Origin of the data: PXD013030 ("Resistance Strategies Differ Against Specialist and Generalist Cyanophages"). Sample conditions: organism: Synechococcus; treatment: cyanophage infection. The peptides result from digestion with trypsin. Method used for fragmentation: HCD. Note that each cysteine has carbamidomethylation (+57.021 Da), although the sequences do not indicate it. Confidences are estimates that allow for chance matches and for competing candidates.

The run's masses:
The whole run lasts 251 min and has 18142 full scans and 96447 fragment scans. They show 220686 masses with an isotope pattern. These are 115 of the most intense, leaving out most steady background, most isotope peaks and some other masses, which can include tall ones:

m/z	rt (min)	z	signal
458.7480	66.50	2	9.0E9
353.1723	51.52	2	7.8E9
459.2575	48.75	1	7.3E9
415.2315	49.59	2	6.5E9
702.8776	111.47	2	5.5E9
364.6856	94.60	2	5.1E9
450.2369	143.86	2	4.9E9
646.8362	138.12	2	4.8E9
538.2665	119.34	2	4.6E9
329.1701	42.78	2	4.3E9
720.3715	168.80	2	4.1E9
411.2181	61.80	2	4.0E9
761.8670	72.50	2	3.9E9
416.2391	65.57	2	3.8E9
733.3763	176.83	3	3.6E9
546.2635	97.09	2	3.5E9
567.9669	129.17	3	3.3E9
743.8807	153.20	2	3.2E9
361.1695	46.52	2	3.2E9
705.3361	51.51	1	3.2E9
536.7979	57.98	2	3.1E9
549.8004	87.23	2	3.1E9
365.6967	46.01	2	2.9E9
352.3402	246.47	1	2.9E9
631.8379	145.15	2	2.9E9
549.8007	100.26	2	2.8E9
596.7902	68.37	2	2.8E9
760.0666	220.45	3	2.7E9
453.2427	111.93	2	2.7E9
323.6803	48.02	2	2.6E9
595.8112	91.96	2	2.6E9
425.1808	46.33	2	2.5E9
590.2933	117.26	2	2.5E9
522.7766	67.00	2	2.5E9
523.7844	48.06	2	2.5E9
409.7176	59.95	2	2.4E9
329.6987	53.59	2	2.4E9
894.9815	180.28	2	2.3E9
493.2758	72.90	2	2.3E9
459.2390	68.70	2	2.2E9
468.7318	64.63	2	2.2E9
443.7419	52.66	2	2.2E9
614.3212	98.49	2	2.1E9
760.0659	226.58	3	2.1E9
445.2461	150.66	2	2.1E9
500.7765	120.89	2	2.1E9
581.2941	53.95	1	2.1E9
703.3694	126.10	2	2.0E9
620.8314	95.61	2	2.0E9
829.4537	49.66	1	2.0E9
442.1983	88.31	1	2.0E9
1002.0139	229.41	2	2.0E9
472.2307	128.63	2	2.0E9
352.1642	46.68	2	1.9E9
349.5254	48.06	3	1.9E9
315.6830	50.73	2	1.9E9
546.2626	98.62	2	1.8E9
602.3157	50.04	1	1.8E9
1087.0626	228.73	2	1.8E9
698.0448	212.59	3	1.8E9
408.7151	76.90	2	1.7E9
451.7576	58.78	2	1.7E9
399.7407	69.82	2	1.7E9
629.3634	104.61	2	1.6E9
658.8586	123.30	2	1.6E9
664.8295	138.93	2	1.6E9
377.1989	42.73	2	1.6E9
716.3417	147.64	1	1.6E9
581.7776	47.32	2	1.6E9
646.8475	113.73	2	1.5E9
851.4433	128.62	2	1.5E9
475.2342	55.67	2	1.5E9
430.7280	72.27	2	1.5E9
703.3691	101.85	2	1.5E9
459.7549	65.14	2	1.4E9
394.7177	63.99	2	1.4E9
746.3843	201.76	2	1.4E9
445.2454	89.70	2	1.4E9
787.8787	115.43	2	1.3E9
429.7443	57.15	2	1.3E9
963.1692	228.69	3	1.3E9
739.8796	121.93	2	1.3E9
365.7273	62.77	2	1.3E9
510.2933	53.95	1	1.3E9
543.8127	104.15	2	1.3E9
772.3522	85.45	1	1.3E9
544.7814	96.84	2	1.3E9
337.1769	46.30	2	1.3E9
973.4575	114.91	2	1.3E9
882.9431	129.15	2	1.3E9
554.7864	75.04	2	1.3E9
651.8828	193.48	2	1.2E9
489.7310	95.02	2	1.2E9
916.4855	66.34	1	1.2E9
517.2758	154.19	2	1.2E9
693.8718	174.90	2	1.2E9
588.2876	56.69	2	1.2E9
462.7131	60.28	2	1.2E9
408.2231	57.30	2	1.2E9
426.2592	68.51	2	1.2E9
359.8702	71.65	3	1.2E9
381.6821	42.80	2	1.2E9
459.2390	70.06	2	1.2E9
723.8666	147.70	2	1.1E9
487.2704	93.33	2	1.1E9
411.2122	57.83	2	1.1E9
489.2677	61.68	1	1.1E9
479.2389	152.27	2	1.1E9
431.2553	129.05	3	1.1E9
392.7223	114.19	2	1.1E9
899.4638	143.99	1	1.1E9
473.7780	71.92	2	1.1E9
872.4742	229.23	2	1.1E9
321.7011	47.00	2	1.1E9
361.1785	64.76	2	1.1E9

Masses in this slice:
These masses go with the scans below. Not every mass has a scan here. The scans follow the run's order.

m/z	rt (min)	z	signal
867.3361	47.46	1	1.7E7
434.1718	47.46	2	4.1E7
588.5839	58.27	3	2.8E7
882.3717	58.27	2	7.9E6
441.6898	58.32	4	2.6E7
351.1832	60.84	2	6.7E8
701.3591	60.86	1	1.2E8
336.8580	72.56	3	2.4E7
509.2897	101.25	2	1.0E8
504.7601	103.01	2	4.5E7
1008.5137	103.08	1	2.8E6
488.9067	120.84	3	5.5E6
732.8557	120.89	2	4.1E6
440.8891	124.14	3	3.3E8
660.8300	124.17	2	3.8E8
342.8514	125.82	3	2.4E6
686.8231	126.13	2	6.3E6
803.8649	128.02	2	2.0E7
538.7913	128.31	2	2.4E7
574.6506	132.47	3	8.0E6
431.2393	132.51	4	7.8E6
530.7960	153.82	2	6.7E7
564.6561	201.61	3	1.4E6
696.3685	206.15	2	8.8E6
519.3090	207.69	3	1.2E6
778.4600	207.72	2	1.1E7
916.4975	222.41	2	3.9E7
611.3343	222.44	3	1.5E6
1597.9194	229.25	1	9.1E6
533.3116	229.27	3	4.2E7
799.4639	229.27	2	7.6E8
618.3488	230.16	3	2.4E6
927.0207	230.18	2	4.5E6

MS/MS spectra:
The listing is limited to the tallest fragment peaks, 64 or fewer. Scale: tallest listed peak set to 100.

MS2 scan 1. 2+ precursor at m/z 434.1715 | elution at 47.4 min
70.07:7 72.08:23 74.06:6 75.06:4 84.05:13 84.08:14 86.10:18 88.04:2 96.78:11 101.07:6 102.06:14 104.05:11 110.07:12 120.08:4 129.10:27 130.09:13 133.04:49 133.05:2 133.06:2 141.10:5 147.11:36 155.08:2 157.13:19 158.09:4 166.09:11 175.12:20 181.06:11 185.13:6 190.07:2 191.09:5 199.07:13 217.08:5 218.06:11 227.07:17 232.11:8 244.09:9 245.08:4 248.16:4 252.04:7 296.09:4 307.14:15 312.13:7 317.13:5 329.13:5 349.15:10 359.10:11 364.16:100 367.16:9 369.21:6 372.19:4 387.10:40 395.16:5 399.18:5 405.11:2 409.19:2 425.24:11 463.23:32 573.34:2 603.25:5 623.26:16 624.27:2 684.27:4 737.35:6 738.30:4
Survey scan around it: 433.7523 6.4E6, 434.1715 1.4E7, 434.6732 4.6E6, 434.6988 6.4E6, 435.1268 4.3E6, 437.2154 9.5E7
Peptide call: EDCVGCK
ID confidence: very strong, 99%
Interpreted peaks: 147.11 y1; 307.14 y2; 364.16 y3; 463.23 y4; 623.26 y5; 312.13 y5++; 738.30 y6; 245.08 b2; 405.11 b3; 129.10 y1-H2O; 130.09 y1-NH3; 227.07 b2-H2O; 387.10 b3-H2O; 102.06 a1; 217.08 a2; 190.07 internal GC-CO; 218.06 internal GC; 317.13 internal CVG; 72.08 immonium V; 84.05 immonium E-H2O; 84.08 immonium K-NH3; 88.04 immonium D; 133.04 immonium C(cam)

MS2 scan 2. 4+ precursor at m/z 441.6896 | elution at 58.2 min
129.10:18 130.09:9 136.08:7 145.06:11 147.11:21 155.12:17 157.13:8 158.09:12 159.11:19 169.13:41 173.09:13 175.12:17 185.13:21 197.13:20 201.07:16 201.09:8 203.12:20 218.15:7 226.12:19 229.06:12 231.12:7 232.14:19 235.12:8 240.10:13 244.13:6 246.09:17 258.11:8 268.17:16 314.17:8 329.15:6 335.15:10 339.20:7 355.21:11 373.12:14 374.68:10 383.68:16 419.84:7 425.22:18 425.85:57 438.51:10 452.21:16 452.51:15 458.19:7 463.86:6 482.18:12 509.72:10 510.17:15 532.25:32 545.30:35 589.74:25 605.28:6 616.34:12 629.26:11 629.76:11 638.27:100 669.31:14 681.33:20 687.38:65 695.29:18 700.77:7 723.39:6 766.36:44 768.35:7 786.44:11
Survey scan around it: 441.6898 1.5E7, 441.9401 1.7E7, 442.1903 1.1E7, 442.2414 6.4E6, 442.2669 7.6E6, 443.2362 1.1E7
Peptide call: GSVMNPCDHPHGGGEGR
ID confidence: very strong, 99%
Interpreted peaks: 175.12 y1; 232.14 y2; 532.25 y6; 669.31 y7; 335.15 y7++; 766.36 y8; 383.68 y8++; 452.21 y9++; 509.72 y10++; 589.74 y11++; 638.27 y12++; 425.85 y12+++; 695.29 y13++; 463.86 y13+++; 145.06 b2; 244.13 b3; 158.09 y1-NH3; 374.68 y8-H2O++; 629.26 y12-H2O++; 226.12 b3-H2O; 203.12 internal VM-CO; 231.12 internal VM; 235.12 internal HP; 246.09 internal MN; 373.12 internal PCD; 629.76 y12-H2O++ iso1

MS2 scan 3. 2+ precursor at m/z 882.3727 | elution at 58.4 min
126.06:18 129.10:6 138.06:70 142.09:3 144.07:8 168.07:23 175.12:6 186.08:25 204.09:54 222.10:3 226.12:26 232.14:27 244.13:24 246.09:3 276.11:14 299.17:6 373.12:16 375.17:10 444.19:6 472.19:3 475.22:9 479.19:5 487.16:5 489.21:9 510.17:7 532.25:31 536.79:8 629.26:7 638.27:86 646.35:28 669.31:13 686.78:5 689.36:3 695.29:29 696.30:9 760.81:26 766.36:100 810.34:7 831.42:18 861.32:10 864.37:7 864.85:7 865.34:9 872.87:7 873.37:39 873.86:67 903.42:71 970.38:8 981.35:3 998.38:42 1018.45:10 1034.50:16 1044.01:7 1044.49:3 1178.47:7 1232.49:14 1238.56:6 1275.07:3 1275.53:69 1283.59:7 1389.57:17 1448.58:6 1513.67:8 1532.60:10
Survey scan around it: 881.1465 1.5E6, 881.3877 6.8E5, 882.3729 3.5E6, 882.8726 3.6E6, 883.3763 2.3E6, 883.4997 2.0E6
The same neutral mass as scan 2, in a different charge state and at about the same time. The peaks in common include that scan's b3, y1, y2, y6, y7, y8, y12++ and y13++.
Peptide call: GSVMNPCDHPHGGGEGR
ID confidence: very strong, 99%
Interpreted peaks: 175.12 y1; 232.14 y2; 475.22 y5; 532.25 y6; 669.31 y7; 766.36 y8; 903.42 y9; 1018.45 y10; 1178.47 y11; 1275.53 y12; 638.27 y12++; 1389.57 y13; 695.29 y13++; 760.81 y14++; 810.34 y15++; 244.13 b3; 375.17 b4; 489.21 b5; 861.32 b8; 998.38 b9; 1232.49 b11; 1532.60 b15; 629.26 y12-H2O++; 686.78 y13-NH3++; 226.12 b3-H2O; 472.19 b5-NH3; 981.35 b9-NH3; 970.38 a9; 873.37 precursor-H2O++; 873.86 precursor-NH3++; 246.09 internal MN; 373.12 internal PCD; 487.16 internal NPCD

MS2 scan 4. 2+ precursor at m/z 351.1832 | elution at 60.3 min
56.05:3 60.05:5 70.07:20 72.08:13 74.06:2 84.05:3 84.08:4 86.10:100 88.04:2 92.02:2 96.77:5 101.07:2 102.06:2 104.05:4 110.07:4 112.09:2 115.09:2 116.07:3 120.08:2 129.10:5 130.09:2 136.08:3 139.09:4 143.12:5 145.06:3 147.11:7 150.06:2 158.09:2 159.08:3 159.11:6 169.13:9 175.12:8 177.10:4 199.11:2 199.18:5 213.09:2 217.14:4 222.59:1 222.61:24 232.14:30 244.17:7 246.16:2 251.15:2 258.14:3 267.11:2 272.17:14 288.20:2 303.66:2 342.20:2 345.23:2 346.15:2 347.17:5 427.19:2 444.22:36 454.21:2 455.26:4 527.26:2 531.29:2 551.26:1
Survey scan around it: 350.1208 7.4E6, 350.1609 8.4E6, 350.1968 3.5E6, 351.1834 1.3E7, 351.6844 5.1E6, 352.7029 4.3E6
Peptide call: SGLPDGR
ID confidence: very strong, 98%
Interpreted peaks: 175.12 y1; 232.14 y2; 347.17 y3; 444.22 y4; 222.61 y4++; 145.06 b2; 258.14 b3; 158.09 y1-NH3; 427.19 y4-NH3; 60.05 a1; 213.09 internal PD; 70.07 immonium P; 86.10 immonium L/I; 88.04 immonium D; 112.09 immonium R-NH3

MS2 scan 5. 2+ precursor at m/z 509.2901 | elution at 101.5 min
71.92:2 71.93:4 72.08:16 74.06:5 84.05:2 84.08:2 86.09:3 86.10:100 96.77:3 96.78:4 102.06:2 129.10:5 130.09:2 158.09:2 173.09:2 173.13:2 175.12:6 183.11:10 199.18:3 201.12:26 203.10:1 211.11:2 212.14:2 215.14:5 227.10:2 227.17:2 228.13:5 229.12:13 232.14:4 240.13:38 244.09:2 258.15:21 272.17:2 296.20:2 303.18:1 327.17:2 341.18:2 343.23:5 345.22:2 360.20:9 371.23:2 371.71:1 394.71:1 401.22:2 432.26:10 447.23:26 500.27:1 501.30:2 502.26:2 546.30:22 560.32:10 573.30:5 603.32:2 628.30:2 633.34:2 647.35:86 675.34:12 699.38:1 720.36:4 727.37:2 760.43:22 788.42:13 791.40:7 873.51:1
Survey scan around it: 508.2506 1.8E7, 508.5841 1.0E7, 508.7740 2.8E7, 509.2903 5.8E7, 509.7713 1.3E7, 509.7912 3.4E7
Peptide call: GSLITVSGGAR
ID confidence: very strong, 99%
Interpreted peaks: 175.12 y1; 303.18 y3; 360.20 y4; 447.23 y5; 546.30 y6; 647.35 y7; 760.43 y8; 258.15 b3; 371.23 b4; 158.09 y1-NH3; 371.71 y8-H2O++; 240.13 b3-H2O; 343.23 a4; 173.13 internal SL-CO; 183.11 internal SL-H2O; 199.18 internal LI-CO; 201.12 internal SL; 215.14 internal IT; 227.17 internal LI; 72.08 immonium V; 74.06 immonium T; 86.10 immonium L/I

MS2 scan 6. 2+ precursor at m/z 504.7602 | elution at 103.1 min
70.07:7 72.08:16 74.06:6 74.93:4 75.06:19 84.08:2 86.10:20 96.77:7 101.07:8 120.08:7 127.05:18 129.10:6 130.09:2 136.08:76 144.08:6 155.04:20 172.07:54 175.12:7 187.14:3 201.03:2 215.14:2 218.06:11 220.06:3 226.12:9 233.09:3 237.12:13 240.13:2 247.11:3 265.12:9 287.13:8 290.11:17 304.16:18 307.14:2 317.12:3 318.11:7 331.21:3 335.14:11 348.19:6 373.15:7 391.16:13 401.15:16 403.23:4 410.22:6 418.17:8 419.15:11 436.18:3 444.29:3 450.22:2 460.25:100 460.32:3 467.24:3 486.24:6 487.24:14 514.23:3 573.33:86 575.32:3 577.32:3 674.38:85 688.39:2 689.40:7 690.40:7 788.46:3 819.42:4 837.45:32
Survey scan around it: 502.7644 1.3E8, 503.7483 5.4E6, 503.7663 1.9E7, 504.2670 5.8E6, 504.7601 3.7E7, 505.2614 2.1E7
Peptide call: GNYTLGVRE
ID confidence: very strong, 99%
Interpreted peaks: 304.16 y2; 403.23 y3; 460.25 y4; 573.33 y5; 674.38 y6; 837.45 y7; 172.07 b2; 335.14 b3; 436.18 b4; 287.13 y2-NH3; 410.22 y7-H2O++; 467.24 y8-H2O++; 155.04 b2-NH3; 317.12 b3-H2O; 318.11 b3-NH3; 418.17 b4-H2O; 419.15 b4-NH3; 144.08 a2; 307.14 a3; 187.14 internal TL-CO; 215.14 internal TL; 237.12 internal YT-CO; 247.11 internal YT-H2O; 265.12 internal YT; 72.08 immonium V; 74.06 immonium T; 86.10 immonium L/I; 136.08 immonium Y

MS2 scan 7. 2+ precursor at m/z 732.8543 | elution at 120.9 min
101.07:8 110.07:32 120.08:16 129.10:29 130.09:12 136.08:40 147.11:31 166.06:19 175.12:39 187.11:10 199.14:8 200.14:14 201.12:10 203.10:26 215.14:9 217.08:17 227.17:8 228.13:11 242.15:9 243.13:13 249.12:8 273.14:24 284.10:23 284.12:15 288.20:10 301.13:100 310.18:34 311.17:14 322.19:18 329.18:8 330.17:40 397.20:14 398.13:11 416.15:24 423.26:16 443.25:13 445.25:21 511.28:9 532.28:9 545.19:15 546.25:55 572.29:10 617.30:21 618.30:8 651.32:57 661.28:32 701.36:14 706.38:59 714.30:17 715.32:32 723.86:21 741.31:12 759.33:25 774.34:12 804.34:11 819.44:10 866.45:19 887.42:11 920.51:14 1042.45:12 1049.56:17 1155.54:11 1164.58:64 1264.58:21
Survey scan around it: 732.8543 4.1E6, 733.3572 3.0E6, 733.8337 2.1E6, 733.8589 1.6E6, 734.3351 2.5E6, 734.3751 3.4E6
Peptide call: YHDETLPADIYK
ID confidence: very strong, 99%
Interpreted peaks: 147.11 y1; 310.18 y2; 423.26 y3; 706.38 y6; 920.51 y8; 1049.56 y9; 1164.58 y10; 651.32 y11++; 301.13 b2; 416.15 b3; 545.19 b4; 759.33 b6; 1042.45 b9; 1155.54 b10; 129.10 y1-H2O; 130.09 y1-NH3; 273.14 a2; 215.14 internal TL; 284.12 internal PAD; 110.07 immonium H; 136.08 immonium Y

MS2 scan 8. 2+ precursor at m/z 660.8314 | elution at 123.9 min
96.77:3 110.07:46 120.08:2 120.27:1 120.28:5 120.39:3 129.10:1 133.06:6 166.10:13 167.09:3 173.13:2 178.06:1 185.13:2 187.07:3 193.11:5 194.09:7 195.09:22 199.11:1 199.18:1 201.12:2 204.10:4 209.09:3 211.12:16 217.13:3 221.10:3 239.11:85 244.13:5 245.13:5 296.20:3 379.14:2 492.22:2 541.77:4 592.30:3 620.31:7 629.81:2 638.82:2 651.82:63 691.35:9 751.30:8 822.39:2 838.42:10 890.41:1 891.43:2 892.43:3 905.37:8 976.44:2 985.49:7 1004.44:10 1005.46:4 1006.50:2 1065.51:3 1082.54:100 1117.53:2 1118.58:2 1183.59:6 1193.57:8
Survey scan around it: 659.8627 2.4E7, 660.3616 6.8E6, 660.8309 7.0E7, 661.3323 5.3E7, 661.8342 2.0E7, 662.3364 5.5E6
Peptide call: HTPFFAGYRPQ
ID confidence: very strong, 99%
Interpreted peaks: 244.13 y2; 620.31 y5; 691.35 y6; 838.42 y7; 985.49 y8; 1082.54 y9; 541.77 y9++; 1183.59 y10; 592.30 y10++; 239.11 b2; 1065.51 y9-NH3; 221.10 b2-H2O; 211.12 a2; 651.82 precursor-H2O++; 199.11 internal TP; 217.13 internal PF-CO; 245.13 internal PF; 110.07 immonium H; 120.08 immonium F

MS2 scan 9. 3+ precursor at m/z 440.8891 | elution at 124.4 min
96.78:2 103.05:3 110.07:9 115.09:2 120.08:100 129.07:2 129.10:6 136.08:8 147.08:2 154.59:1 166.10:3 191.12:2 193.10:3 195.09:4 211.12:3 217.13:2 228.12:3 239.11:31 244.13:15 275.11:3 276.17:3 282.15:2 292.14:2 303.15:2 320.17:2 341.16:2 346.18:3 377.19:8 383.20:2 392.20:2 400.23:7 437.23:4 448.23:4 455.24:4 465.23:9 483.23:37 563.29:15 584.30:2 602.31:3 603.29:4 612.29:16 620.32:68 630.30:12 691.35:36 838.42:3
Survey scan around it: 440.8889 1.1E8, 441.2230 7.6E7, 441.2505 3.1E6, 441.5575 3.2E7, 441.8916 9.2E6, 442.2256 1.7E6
The same neutral mass as scan 8, at another charge. Shared peaks include scan 8's b2, y2, y5, y6 and y7.
Peptide call: HTPFFAGYRPQ
ID confidence: very strong, 99%
Interpreted peaks: 147.08 y1; 244.13 y2; 400.23 y3; 563.29 y4; 282.15 y4++; 620.32 y5; 691.35 y6; 346.18 y6++; 838.42 y7; 239.11 b2; 483.23 b4; 630.30 b5; 129.07 y1-H2O; 383.20 y3-NH3; 603.29 y5-NH3; 465.23 b4-H2O; 612.29 b5-H2O; 211.12 a2; 455.24 a4; 602.31 a5; 320.17 internal YR; 377.19 internal GYR; 392.20 internal PFF; 448.23 internal AGYR; 110.07 immonium H; 120.08 immonium F; 136.08 immonium Y

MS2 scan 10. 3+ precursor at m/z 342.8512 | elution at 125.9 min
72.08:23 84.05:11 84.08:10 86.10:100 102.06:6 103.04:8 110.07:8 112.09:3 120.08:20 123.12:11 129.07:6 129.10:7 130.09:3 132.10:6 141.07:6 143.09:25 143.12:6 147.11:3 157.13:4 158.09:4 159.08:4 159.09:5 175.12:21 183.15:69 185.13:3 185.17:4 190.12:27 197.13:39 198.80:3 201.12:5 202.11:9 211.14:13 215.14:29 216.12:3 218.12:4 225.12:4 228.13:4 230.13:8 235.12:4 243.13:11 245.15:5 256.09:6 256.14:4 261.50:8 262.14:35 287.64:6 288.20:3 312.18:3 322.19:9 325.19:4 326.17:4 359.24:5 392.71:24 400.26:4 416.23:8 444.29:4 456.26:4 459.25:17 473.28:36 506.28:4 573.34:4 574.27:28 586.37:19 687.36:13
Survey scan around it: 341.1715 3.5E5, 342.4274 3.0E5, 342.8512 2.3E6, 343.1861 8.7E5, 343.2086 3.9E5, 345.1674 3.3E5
Peptide call: ELPIDHFR
ID confidence: very strong, 99%
Interpreted peaks: 175.12 y1; 322.19 y2; 459.25 y3; 230.13 y3++; 574.27 y4; 287.64 y4++; 687.36 y5; 392.71 y6++; 262.14 y6+++; 243.13 b2; 158.09 y1-NH3; 225.12 b2-H2O; 102.06 a1; 215.14 a2; 326.17 internal PID; 84.05 immonium E-H2O; 86.10 immonium L/I; 110.07 immonium H; 112.09 immonium R-NH3; 120.08 immonium F

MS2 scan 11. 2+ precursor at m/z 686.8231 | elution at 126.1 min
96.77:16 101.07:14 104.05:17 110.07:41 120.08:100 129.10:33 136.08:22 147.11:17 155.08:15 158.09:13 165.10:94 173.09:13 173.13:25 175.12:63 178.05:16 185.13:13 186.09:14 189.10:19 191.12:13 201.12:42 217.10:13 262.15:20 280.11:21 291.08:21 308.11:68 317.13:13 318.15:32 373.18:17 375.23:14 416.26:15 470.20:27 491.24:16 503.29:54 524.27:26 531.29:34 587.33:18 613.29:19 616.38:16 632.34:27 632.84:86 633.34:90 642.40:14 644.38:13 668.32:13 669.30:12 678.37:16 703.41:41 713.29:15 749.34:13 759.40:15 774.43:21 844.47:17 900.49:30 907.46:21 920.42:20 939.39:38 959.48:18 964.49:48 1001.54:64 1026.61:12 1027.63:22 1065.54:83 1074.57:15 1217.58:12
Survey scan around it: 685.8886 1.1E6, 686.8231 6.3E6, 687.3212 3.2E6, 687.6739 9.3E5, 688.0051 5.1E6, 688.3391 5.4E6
Peptide call: FCTGGM[Oxidation]SLGALSR
ID confidence: very strong, 99%
Interpreted peaks: 175.12 y1; 262.15 y2; 375.23 y3; 503.29 y5; 616.38 y6; 703.41 y7; 907.46 y9; 964.49 y10; 1065.54 y11; 613.29 y12++; 308.11 b2; 158.09 y1-NH3; 900.49 y10-CH4SO; 1001.54 y11-CH4SO; 524.27 y11-H2O++; 280.11 a2; 104.05 immonium M; 120.08 immonium F

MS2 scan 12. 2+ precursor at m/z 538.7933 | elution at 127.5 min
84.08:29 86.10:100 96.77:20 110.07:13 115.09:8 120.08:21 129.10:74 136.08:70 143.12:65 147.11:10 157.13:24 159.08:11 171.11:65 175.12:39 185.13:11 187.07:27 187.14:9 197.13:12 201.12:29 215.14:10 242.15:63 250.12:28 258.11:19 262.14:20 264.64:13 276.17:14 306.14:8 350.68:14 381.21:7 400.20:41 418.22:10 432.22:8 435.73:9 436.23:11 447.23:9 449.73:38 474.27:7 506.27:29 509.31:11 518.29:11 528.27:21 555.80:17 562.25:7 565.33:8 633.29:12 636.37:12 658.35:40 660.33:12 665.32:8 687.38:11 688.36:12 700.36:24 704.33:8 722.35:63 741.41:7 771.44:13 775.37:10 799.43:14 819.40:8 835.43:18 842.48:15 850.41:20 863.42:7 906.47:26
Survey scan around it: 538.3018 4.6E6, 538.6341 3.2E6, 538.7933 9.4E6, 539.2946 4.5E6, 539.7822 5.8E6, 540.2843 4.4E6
Peptide call: GIALGM[Oxidation]IETR
ID confidence: very strong, 99%
Interpreted peaks: 175.12 y1; 276.17 y2; 518.29 y4; 722.35 y6; 835.43 y7; 418.22 y7++; 906.47 y8; 171.11 b2; 242.15 b3; 658.35 y6-CH4SO; 771.44 y7-CH4SO; 143.12 a2; 86.10 immonium L/I
Likely interfering peptide: KTPLTEAVAAADSQGR/3 at m/z 538.95, with 447.23 y4; 562.25 y5; 633.29 y6; 704.33 y7; 741.41 b7; 775.37 y8

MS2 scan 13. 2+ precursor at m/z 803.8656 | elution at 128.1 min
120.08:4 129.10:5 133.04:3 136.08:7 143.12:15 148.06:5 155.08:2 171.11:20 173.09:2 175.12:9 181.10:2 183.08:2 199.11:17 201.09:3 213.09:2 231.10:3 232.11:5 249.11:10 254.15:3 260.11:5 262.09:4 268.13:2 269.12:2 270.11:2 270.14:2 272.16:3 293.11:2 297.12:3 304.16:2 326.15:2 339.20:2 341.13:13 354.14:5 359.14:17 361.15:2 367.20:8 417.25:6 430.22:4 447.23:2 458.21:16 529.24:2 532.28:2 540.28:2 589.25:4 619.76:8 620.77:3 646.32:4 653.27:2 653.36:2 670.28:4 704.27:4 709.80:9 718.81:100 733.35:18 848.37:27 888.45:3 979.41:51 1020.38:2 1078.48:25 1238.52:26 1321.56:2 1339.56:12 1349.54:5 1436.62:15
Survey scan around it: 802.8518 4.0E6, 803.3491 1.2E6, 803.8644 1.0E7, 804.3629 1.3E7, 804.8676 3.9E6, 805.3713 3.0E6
Peptide call: AVPTCVMDSNDLER
ID confidence: very strong, 99%
Interpreted peaks: 175.12 y1; 304.16 y2; 417.25 y3; 532.28 y4; 646.32 y5; 733.35 y6; 848.37 y7; 979.41 y8; 1078.48 y9; 1238.52 y10; 619.76 y10++; 1339.56 y11; 670.28 y11++; 1436.62 y12; 718.81 y12++; 171.11 b2; 529.24 b5; 1321.56 y11-H2O; 709.80 y12-H2O++; 143.12 a2; 181.10 internal PT-H2O; 199.11 internal PT; 232.11 internal CV-CO; 260.11 internal CV; 262.09 internal TC; 341.13 internal PTC-H2O; 359.14 internal PTC; 361.15 internal TCV; 458.21 internal VPTC; 589.25 internal PTCVM; 133.04 immonium C(cam)

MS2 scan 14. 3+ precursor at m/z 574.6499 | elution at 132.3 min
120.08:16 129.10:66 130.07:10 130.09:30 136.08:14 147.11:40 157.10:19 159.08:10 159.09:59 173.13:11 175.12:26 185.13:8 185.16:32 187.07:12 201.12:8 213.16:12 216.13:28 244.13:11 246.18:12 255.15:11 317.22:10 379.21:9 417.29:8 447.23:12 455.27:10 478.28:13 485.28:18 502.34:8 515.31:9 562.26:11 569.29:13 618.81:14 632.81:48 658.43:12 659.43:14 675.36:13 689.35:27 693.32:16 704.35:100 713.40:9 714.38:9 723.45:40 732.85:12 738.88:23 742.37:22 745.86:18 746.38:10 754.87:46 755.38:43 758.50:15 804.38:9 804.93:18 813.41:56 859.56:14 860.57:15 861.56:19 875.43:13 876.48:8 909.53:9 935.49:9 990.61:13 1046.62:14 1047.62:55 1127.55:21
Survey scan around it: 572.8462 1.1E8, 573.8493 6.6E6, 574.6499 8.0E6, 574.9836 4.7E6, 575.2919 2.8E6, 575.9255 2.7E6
Peptide call: IVDRDEAWAAHLVVK
ID confidence: very strong, 99%
Interpreted peaks: 147.11 y1; 246.18 y2; 173.13 y3++; 804.93 y14++; 213.16 b2; 1127.55 b10; 632.81 b11++; 689.35 b12++; 738.88 b13++; 129.10 y1-H2O; 130.09 y1-NH3; 185.16 a2; 159.09 immonium W

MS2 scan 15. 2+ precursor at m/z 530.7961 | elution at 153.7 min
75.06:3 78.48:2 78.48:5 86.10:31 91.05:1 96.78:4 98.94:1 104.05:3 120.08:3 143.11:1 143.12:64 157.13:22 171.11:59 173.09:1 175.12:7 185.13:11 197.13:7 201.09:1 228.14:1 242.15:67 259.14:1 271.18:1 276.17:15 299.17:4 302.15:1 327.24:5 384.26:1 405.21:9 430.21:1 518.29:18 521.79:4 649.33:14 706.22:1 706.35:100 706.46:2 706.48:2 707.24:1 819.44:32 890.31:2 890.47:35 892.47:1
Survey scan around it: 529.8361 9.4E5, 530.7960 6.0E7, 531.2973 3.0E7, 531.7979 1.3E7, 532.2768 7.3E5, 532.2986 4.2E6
Against scan 12, this peptide measures about 15.99 Da lighter. The peaks in common include that scan's b2, b3, y1, y2 and y4. Shifted by that mass: scan 12's y6 to 706.35, y7 to 819.44, y8 to 890.47.
Peptide call: GIALGMIETR
ID confidence: very strong, 99%
Interpreted peaks: 175.12 y1; 276.17 y2; 405.21 y3; 518.29 y4; 649.33 y5; 706.35 y6; 819.44 y7; 890.47 y8; 171.11 b2; 242.15 b3; 259.14 y2-NH3; 143.12 a2; 521.79 precursor-H2O++; 157.13 internal IA-CO; 185.13 internal IA; 302.15 internal LGM; 86.10 immonium L/I; 104.05 immonium M

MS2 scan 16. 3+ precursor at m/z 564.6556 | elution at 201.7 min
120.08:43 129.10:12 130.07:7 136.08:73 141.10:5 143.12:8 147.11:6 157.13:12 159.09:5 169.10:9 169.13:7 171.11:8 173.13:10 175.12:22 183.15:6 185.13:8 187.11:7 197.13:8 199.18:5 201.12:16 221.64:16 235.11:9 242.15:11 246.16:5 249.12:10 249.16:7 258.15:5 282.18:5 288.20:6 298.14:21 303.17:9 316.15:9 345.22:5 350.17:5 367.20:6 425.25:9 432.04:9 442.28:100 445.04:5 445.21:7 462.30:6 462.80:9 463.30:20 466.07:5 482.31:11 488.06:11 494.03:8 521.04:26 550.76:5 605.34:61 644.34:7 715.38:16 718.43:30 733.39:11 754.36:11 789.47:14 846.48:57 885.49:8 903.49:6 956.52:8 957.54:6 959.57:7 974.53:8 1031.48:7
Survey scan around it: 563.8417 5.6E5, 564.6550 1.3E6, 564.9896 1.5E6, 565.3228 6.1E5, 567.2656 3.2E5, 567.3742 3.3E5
Peptide call: no reliable match

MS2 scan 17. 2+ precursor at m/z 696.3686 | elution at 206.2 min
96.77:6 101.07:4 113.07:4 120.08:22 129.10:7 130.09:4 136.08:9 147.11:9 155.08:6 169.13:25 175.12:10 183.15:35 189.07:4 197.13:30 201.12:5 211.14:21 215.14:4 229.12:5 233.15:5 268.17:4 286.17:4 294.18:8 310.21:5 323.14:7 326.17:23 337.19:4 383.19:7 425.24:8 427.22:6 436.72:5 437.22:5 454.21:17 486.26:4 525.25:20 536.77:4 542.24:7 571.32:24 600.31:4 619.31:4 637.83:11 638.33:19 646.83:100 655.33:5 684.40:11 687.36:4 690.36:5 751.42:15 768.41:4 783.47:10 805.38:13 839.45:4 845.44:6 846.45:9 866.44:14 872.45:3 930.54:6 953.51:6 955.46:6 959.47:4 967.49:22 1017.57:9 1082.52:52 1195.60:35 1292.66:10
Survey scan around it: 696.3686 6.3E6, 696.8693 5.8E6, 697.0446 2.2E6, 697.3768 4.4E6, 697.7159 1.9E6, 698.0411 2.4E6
Peptide call: VPLDTDLLACFK
ID confidence: very strong, 99%
Interpreted peaks: 147.11 y1; 294.18 y2; 454.21 y3; 525.25 y4; 638.33 y5; 751.42 y6; 866.44 y7; 967.49 y8; 1082.52 y9; 1195.60 y10; 1292.66 y11; 646.83 y11++; 197.13 b2; 310.21 b3; 425.24 b4; 129.10 y1-H2O; 130.09 y1-NH3; 637.83 y11-H2O++; 169.13 a2; 687.36 precursor-H2O++; 183.15 internal PL-CO; 201.12 internal LD-CO; 211.14 internal PL; 229.12 internal LD; 326.17 internal PLD; 427.22 internal PLDT; 542.24 internal PLDTD; 655.33 internal PLDTDL; 120.08 immonium F

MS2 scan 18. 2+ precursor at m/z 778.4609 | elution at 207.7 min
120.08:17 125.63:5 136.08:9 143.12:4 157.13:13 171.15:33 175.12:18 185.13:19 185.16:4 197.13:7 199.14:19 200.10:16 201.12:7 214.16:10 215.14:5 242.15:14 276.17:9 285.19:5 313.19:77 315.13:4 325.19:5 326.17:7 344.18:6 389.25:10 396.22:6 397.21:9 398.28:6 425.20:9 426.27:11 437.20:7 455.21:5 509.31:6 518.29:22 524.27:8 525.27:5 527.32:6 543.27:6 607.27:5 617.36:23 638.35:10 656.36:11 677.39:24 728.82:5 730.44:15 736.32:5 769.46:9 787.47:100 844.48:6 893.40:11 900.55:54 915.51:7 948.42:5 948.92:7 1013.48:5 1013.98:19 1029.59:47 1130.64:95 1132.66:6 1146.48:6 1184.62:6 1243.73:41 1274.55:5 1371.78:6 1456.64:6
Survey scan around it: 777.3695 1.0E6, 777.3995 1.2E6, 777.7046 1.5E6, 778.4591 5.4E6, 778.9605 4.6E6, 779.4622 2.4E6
Peptide call: IAQLTELGLVELTR
ID confidence: very strong, 99%
Interpreted peaks: 175.12 y1; 276.17 y2; 389.25 y3; 518.29 y4; 617.36 y5; 730.44 y6; 787.47 y7; 900.55 y8; 1029.59 y9; 1130.64 y10; 1243.73 y11; 1371.78 y12; 185.13 b2; 313.19 b3; 426.27 b4; 527.32 b5; 656.36 b6; 677.39 y12-H2O++; 509.31 b5-H2O; 638.35 b6-H2O; 157.13 a2; 285.19 a3; 398.28 a4; 197.13 internal LT-H2O; 200.10 internal AQ; 214.16 internal QL-CO; 215.14 internal LT; 242.15 internal QL; 326.17 internal LTE-H2O; 344.18 internal LTE

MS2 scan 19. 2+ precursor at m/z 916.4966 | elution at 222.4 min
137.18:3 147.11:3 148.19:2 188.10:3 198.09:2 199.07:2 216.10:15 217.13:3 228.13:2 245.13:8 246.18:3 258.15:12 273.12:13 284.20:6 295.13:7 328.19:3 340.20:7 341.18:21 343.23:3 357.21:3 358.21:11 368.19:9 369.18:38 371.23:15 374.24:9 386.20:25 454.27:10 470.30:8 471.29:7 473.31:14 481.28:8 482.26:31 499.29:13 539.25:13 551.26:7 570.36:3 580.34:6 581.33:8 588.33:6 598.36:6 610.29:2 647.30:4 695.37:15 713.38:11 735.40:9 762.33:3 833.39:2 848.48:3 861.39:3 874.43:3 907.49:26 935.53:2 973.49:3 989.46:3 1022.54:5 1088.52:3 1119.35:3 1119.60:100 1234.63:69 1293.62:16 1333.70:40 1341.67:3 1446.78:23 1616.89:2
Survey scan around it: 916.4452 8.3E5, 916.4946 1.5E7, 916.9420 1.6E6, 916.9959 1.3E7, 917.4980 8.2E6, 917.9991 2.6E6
Peptide call: QTGVLVDPSSLFDVQVK
ID confidence: very strong, 99%
Interpreted peaks: 147.11 y1; 246.18 y2; 374.24 y3; 473.31 y4; 588.33 y5; 735.40 y6; 848.48 y7; 935.53 y8; 1022.54 y9; 1119.60 y10; 1234.63 y11; 1333.70 y12; 1446.78 y13; 386.20 b4; 499.29 b5; 598.36 b6; 713.38 b7; 357.21 y3-NH3; 368.19 b4-H2O; 369.18 b4-NH3; 481.28 b5-H2O; 482.26 b5-NH3; 580.34 b6-H2O; 581.33 b6-NH3; 695.37 b7-H2O; 1341.67 b13-H2O; 358.21 a4; 471.29 a5; 570.36 a6; 907.49 precursor-H2O++; 228.13 internal VQ; 258.15 internal TGV; 328.19 internal LVD; 371.23 internal TGVL; 647.30 internal PSSLFD

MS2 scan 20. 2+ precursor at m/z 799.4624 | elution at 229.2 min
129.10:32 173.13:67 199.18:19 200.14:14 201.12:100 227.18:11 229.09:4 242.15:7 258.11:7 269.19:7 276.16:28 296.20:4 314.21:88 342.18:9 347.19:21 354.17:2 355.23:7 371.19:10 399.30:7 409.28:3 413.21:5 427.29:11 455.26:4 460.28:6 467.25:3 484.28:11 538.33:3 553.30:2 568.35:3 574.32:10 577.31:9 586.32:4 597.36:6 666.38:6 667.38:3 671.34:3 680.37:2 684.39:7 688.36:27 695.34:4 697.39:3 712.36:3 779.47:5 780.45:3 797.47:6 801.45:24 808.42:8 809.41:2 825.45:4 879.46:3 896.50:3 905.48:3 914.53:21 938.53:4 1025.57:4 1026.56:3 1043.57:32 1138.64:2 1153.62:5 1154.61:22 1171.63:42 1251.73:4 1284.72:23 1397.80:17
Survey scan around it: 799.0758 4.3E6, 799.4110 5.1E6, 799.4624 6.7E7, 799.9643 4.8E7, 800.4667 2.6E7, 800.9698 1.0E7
Peptide call: TVLIQELINNIAKE
ID confidence: very strong, 99%
Interpreted peaks: 276.16 y2; 347.19 y3; 460.28 y4; 574.32 y5; 688.36 y6; 801.45 y7; 914.53 y8; 1043.57 y9; 1171.63 y10; 586.32 y10++; 1284.72 y11; 1397.80 y12; 201.12 b2; 314.21 b3; 427.29 b4; 684.39 b6; 797.47 b7; 1138.64 b10; 1251.73 b11; 671.34 y6-NH3; 1025.57 y9-H2O; 1153.62 y10-H2O; 1154.61 y10-NH3; 577.31 y10-H2O++; 296.20 b3-H2O; 409.28 b4-H2O; 538.33 b5-NH3; 666.38 b6-H2O; 779.47 b7-H2O; 780.45 b7-NH3; 173.13 a2; 399.30 a4; 199.18 internal LI-CO; 200.14 internal AK; 227.18 internal LI; 229.09 internal NN; 242.15 internal IQ; 258.11 internal QE; 342.18 internal INN; 355.23 internal LIQ; 371.19 internal IQE; 413.21 internal NNIA; 455.26 internal LINN; 484.28 internal LIQE

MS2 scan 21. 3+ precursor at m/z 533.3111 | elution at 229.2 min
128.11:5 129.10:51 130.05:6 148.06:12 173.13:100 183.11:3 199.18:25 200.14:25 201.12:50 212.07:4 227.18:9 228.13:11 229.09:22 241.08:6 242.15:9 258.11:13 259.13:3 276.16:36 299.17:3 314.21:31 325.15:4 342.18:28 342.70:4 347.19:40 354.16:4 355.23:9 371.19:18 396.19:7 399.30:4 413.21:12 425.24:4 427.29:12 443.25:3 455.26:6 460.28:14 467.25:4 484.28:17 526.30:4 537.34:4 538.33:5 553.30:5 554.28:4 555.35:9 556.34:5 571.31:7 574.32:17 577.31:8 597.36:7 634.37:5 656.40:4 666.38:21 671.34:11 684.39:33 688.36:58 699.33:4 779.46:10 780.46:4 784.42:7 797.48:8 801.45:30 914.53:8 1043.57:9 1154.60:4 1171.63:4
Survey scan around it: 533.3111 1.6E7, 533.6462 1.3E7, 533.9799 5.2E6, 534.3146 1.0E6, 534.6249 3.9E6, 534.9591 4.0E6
The same neutral mass as scan 20, in a different charge state and at about the same time. The peaks in common include that scan's y3, y4, y5, y6, y7, y8, y9 and y10.
Peptide call: TVLIQELINNIAKE
ID confidence: very strong, 99%
Interpreted peaks: 148.06 y1; 276.16 y2; 347.19 y3; 460.28 y4; 574.32 y5; 688.36 y6; 801.45 y7; 914.53 y8; 1043.57 y9; 1171.63 y10; 201.12 b2; 314.21 b3; 427.29 b4; 555.35 b5; 684.39 b6; 797.48 b7; 130.05 y1-H2O; 259.13 y2-NH3; 443.25 y4-NH3; 671.34 y6-NH3; 784.42 y7-NH3; 1154.60 y10-NH3; 577.31 y10-H2O++; 183.11 b2-H2O; 537.34 b5-H2O; 538.33 b5-NH3; 666.38 b6-H2O; 779.46 b7-H2O; 173.13 a2; 399.30 a4; 656.40 a6; 199.18 internal LI-CO; 200.14 internal AK; 227.18 internal LI; 228.13 internal IN; 229.09 internal NN; 242.15 internal IQ; 258.11 internal QE; 299.17 internal NIA; 342.18 internal INN; 355.23 internal LIQ; 371.19 internal IQE; 413.21 internal NNIA; 455.26 internal LINN; 484.28 internal LIQE

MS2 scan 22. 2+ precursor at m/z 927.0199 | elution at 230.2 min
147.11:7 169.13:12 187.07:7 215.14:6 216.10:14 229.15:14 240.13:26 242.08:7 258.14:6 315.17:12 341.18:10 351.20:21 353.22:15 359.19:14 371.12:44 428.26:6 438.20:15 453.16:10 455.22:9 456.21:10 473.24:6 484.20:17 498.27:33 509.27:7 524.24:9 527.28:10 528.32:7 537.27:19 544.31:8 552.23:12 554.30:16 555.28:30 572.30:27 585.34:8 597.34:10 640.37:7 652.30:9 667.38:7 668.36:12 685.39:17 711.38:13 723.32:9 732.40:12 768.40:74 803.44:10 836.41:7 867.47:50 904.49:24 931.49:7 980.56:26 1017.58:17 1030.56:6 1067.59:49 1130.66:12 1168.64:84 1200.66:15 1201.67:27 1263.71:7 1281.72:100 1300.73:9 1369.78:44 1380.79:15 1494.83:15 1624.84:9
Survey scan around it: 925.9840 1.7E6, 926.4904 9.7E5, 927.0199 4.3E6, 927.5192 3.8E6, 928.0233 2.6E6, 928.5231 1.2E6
Peptide call: GSITNVLTSLVGNVFGFK
ID confidence: very strong, 99%
Interpreted peaks: 147.11 y1; 351.20 y3; 498.27 y4; 597.34 y5; 711.38 y6; 768.40 y7; 867.47 y8; 980.56 y9; 1067.59 y10; 1168.64 y11; 1281.72 y12; 1380.79 y13; 1494.83 y14; 258.14 b3; 359.19 b4; 473.24 b5; 572.30 b6; 685.39 b7; 1263.71 y12-H2O; 240.13 b3-H2O; 341.18 b4-H2O; 455.22 b5-H2O; 456.21 b5-NH3; 554.30 b6-H2O; 555.28 b6-NH3; 667.38 b7-H2O; 668.36 b7-NH3; 544.31 a6; 215.14 internal IT; 216.10 internal TN; 315.17 internal TNV

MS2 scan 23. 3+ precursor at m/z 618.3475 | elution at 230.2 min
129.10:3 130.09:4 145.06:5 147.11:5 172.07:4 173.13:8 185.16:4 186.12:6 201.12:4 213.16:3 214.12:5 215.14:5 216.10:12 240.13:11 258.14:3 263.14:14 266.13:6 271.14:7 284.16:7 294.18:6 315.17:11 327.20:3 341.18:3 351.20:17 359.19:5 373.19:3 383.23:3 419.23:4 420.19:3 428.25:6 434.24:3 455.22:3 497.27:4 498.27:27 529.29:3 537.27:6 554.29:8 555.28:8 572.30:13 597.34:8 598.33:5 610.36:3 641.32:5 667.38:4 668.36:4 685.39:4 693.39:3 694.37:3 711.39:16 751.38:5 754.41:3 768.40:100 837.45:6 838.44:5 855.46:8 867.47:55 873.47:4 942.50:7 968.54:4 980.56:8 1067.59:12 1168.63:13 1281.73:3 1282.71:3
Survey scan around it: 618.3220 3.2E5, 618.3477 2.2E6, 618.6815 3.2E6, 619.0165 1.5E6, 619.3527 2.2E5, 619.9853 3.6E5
Same neutral mass as scan 22, in a different charge state and at about the same time. The peaks in common include that scan's y5, y6, y7, y8, y9, y10, y11 and y12.
Peptide call: GSITNVLTSLVGNVFGFK
ID confidence: very strong, 99%
Interpreted peaks: 147.11 y1; 294.18 y2; 351.20 y3; 498.27 y4; 597.34 y5; 711.39 y6; 768.40 y7; 867.47 y8; 434.24 y8++; 980.56 y9; 1067.59 y10; 1168.63 y11; 1281.73 y12; 145.06 b2; 258.14 b3; 359.19 b4; 572.30 b6; 685.39 b7; 873.47 b9; 129.10 y1-H2O; 130.09 y1-NH3; 751.38 y7-NH3; 240.13 b3-H2O; 341.18 b4-H2O; 455.22 b5-H2O; 554.29 b6-H2O; 555.28 b6-NH3; 667.38 b7-H2O; 668.36 b7-NH3; 855.46 b9-H2O; 968.54 b10-H2O; 172.07 internal GN; 173.13 internal SI-CO; 185.16 internal VL-CO; 186.12 internal NV-CO; 201.12 internal SI; 213.16 internal VL; 214.12 internal NV; 215.14 internal IT; 216.10 internal TN; 271.14 internal VGN; 315.17 internal TNV; 327.20 internal NVL; 428.25 internal ITNV

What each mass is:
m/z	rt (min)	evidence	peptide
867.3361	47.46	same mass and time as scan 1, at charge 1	EDCVGCK
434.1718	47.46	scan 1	EDCVGCK
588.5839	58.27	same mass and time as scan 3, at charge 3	GSVMNPCDHPHGGGEGR
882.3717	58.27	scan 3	GSVMNPCDHPHGGGEGR
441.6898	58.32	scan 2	GSVMNPCDHPHGGGEGR
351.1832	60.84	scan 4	SGLPDGR
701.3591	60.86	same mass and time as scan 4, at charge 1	SGLPDGR
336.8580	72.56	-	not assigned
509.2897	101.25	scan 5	GSLITVSGGAR
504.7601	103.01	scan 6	GNYTLGVRE
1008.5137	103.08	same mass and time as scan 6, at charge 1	GNYTLGVRE
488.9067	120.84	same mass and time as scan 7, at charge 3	YHDETLPADIYK
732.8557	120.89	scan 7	YHDETLPADIYK
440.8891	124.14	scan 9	HTPFFAGYRPQ
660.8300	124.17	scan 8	HTPFFAGYRPQ
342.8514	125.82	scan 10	ELPIDHFR
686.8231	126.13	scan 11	FCTGGM[Oxidation]SLGALSR
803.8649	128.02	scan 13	AVPTCVMDSNDLER
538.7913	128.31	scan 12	GIALGM[Oxidation]IETR
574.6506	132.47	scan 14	IVDRDEAWAAHLVVK
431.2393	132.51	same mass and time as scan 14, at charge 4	IVDRDEAWAAHLVVK
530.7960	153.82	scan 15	GIALGMIETR
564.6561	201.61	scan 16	not assigned
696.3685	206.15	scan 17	VPLDTDLLACFK
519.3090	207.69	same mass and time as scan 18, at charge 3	IAQLTELGLVELTR
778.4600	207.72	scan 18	IAQLTELGLVELTR
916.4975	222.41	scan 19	QTGVLVDPSSLFDVQVK
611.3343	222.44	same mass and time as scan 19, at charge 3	QTGVLVDPSSLFDVQVK
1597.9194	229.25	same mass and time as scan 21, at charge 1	TVLIQELINNIAKE
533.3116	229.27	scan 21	TVLIQELINNIAKE
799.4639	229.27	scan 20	TVLIQELINNIAKE
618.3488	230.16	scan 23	GSITNVLTSLVGNVFGFK
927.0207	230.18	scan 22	GSITNVLTSLVGNVFGFK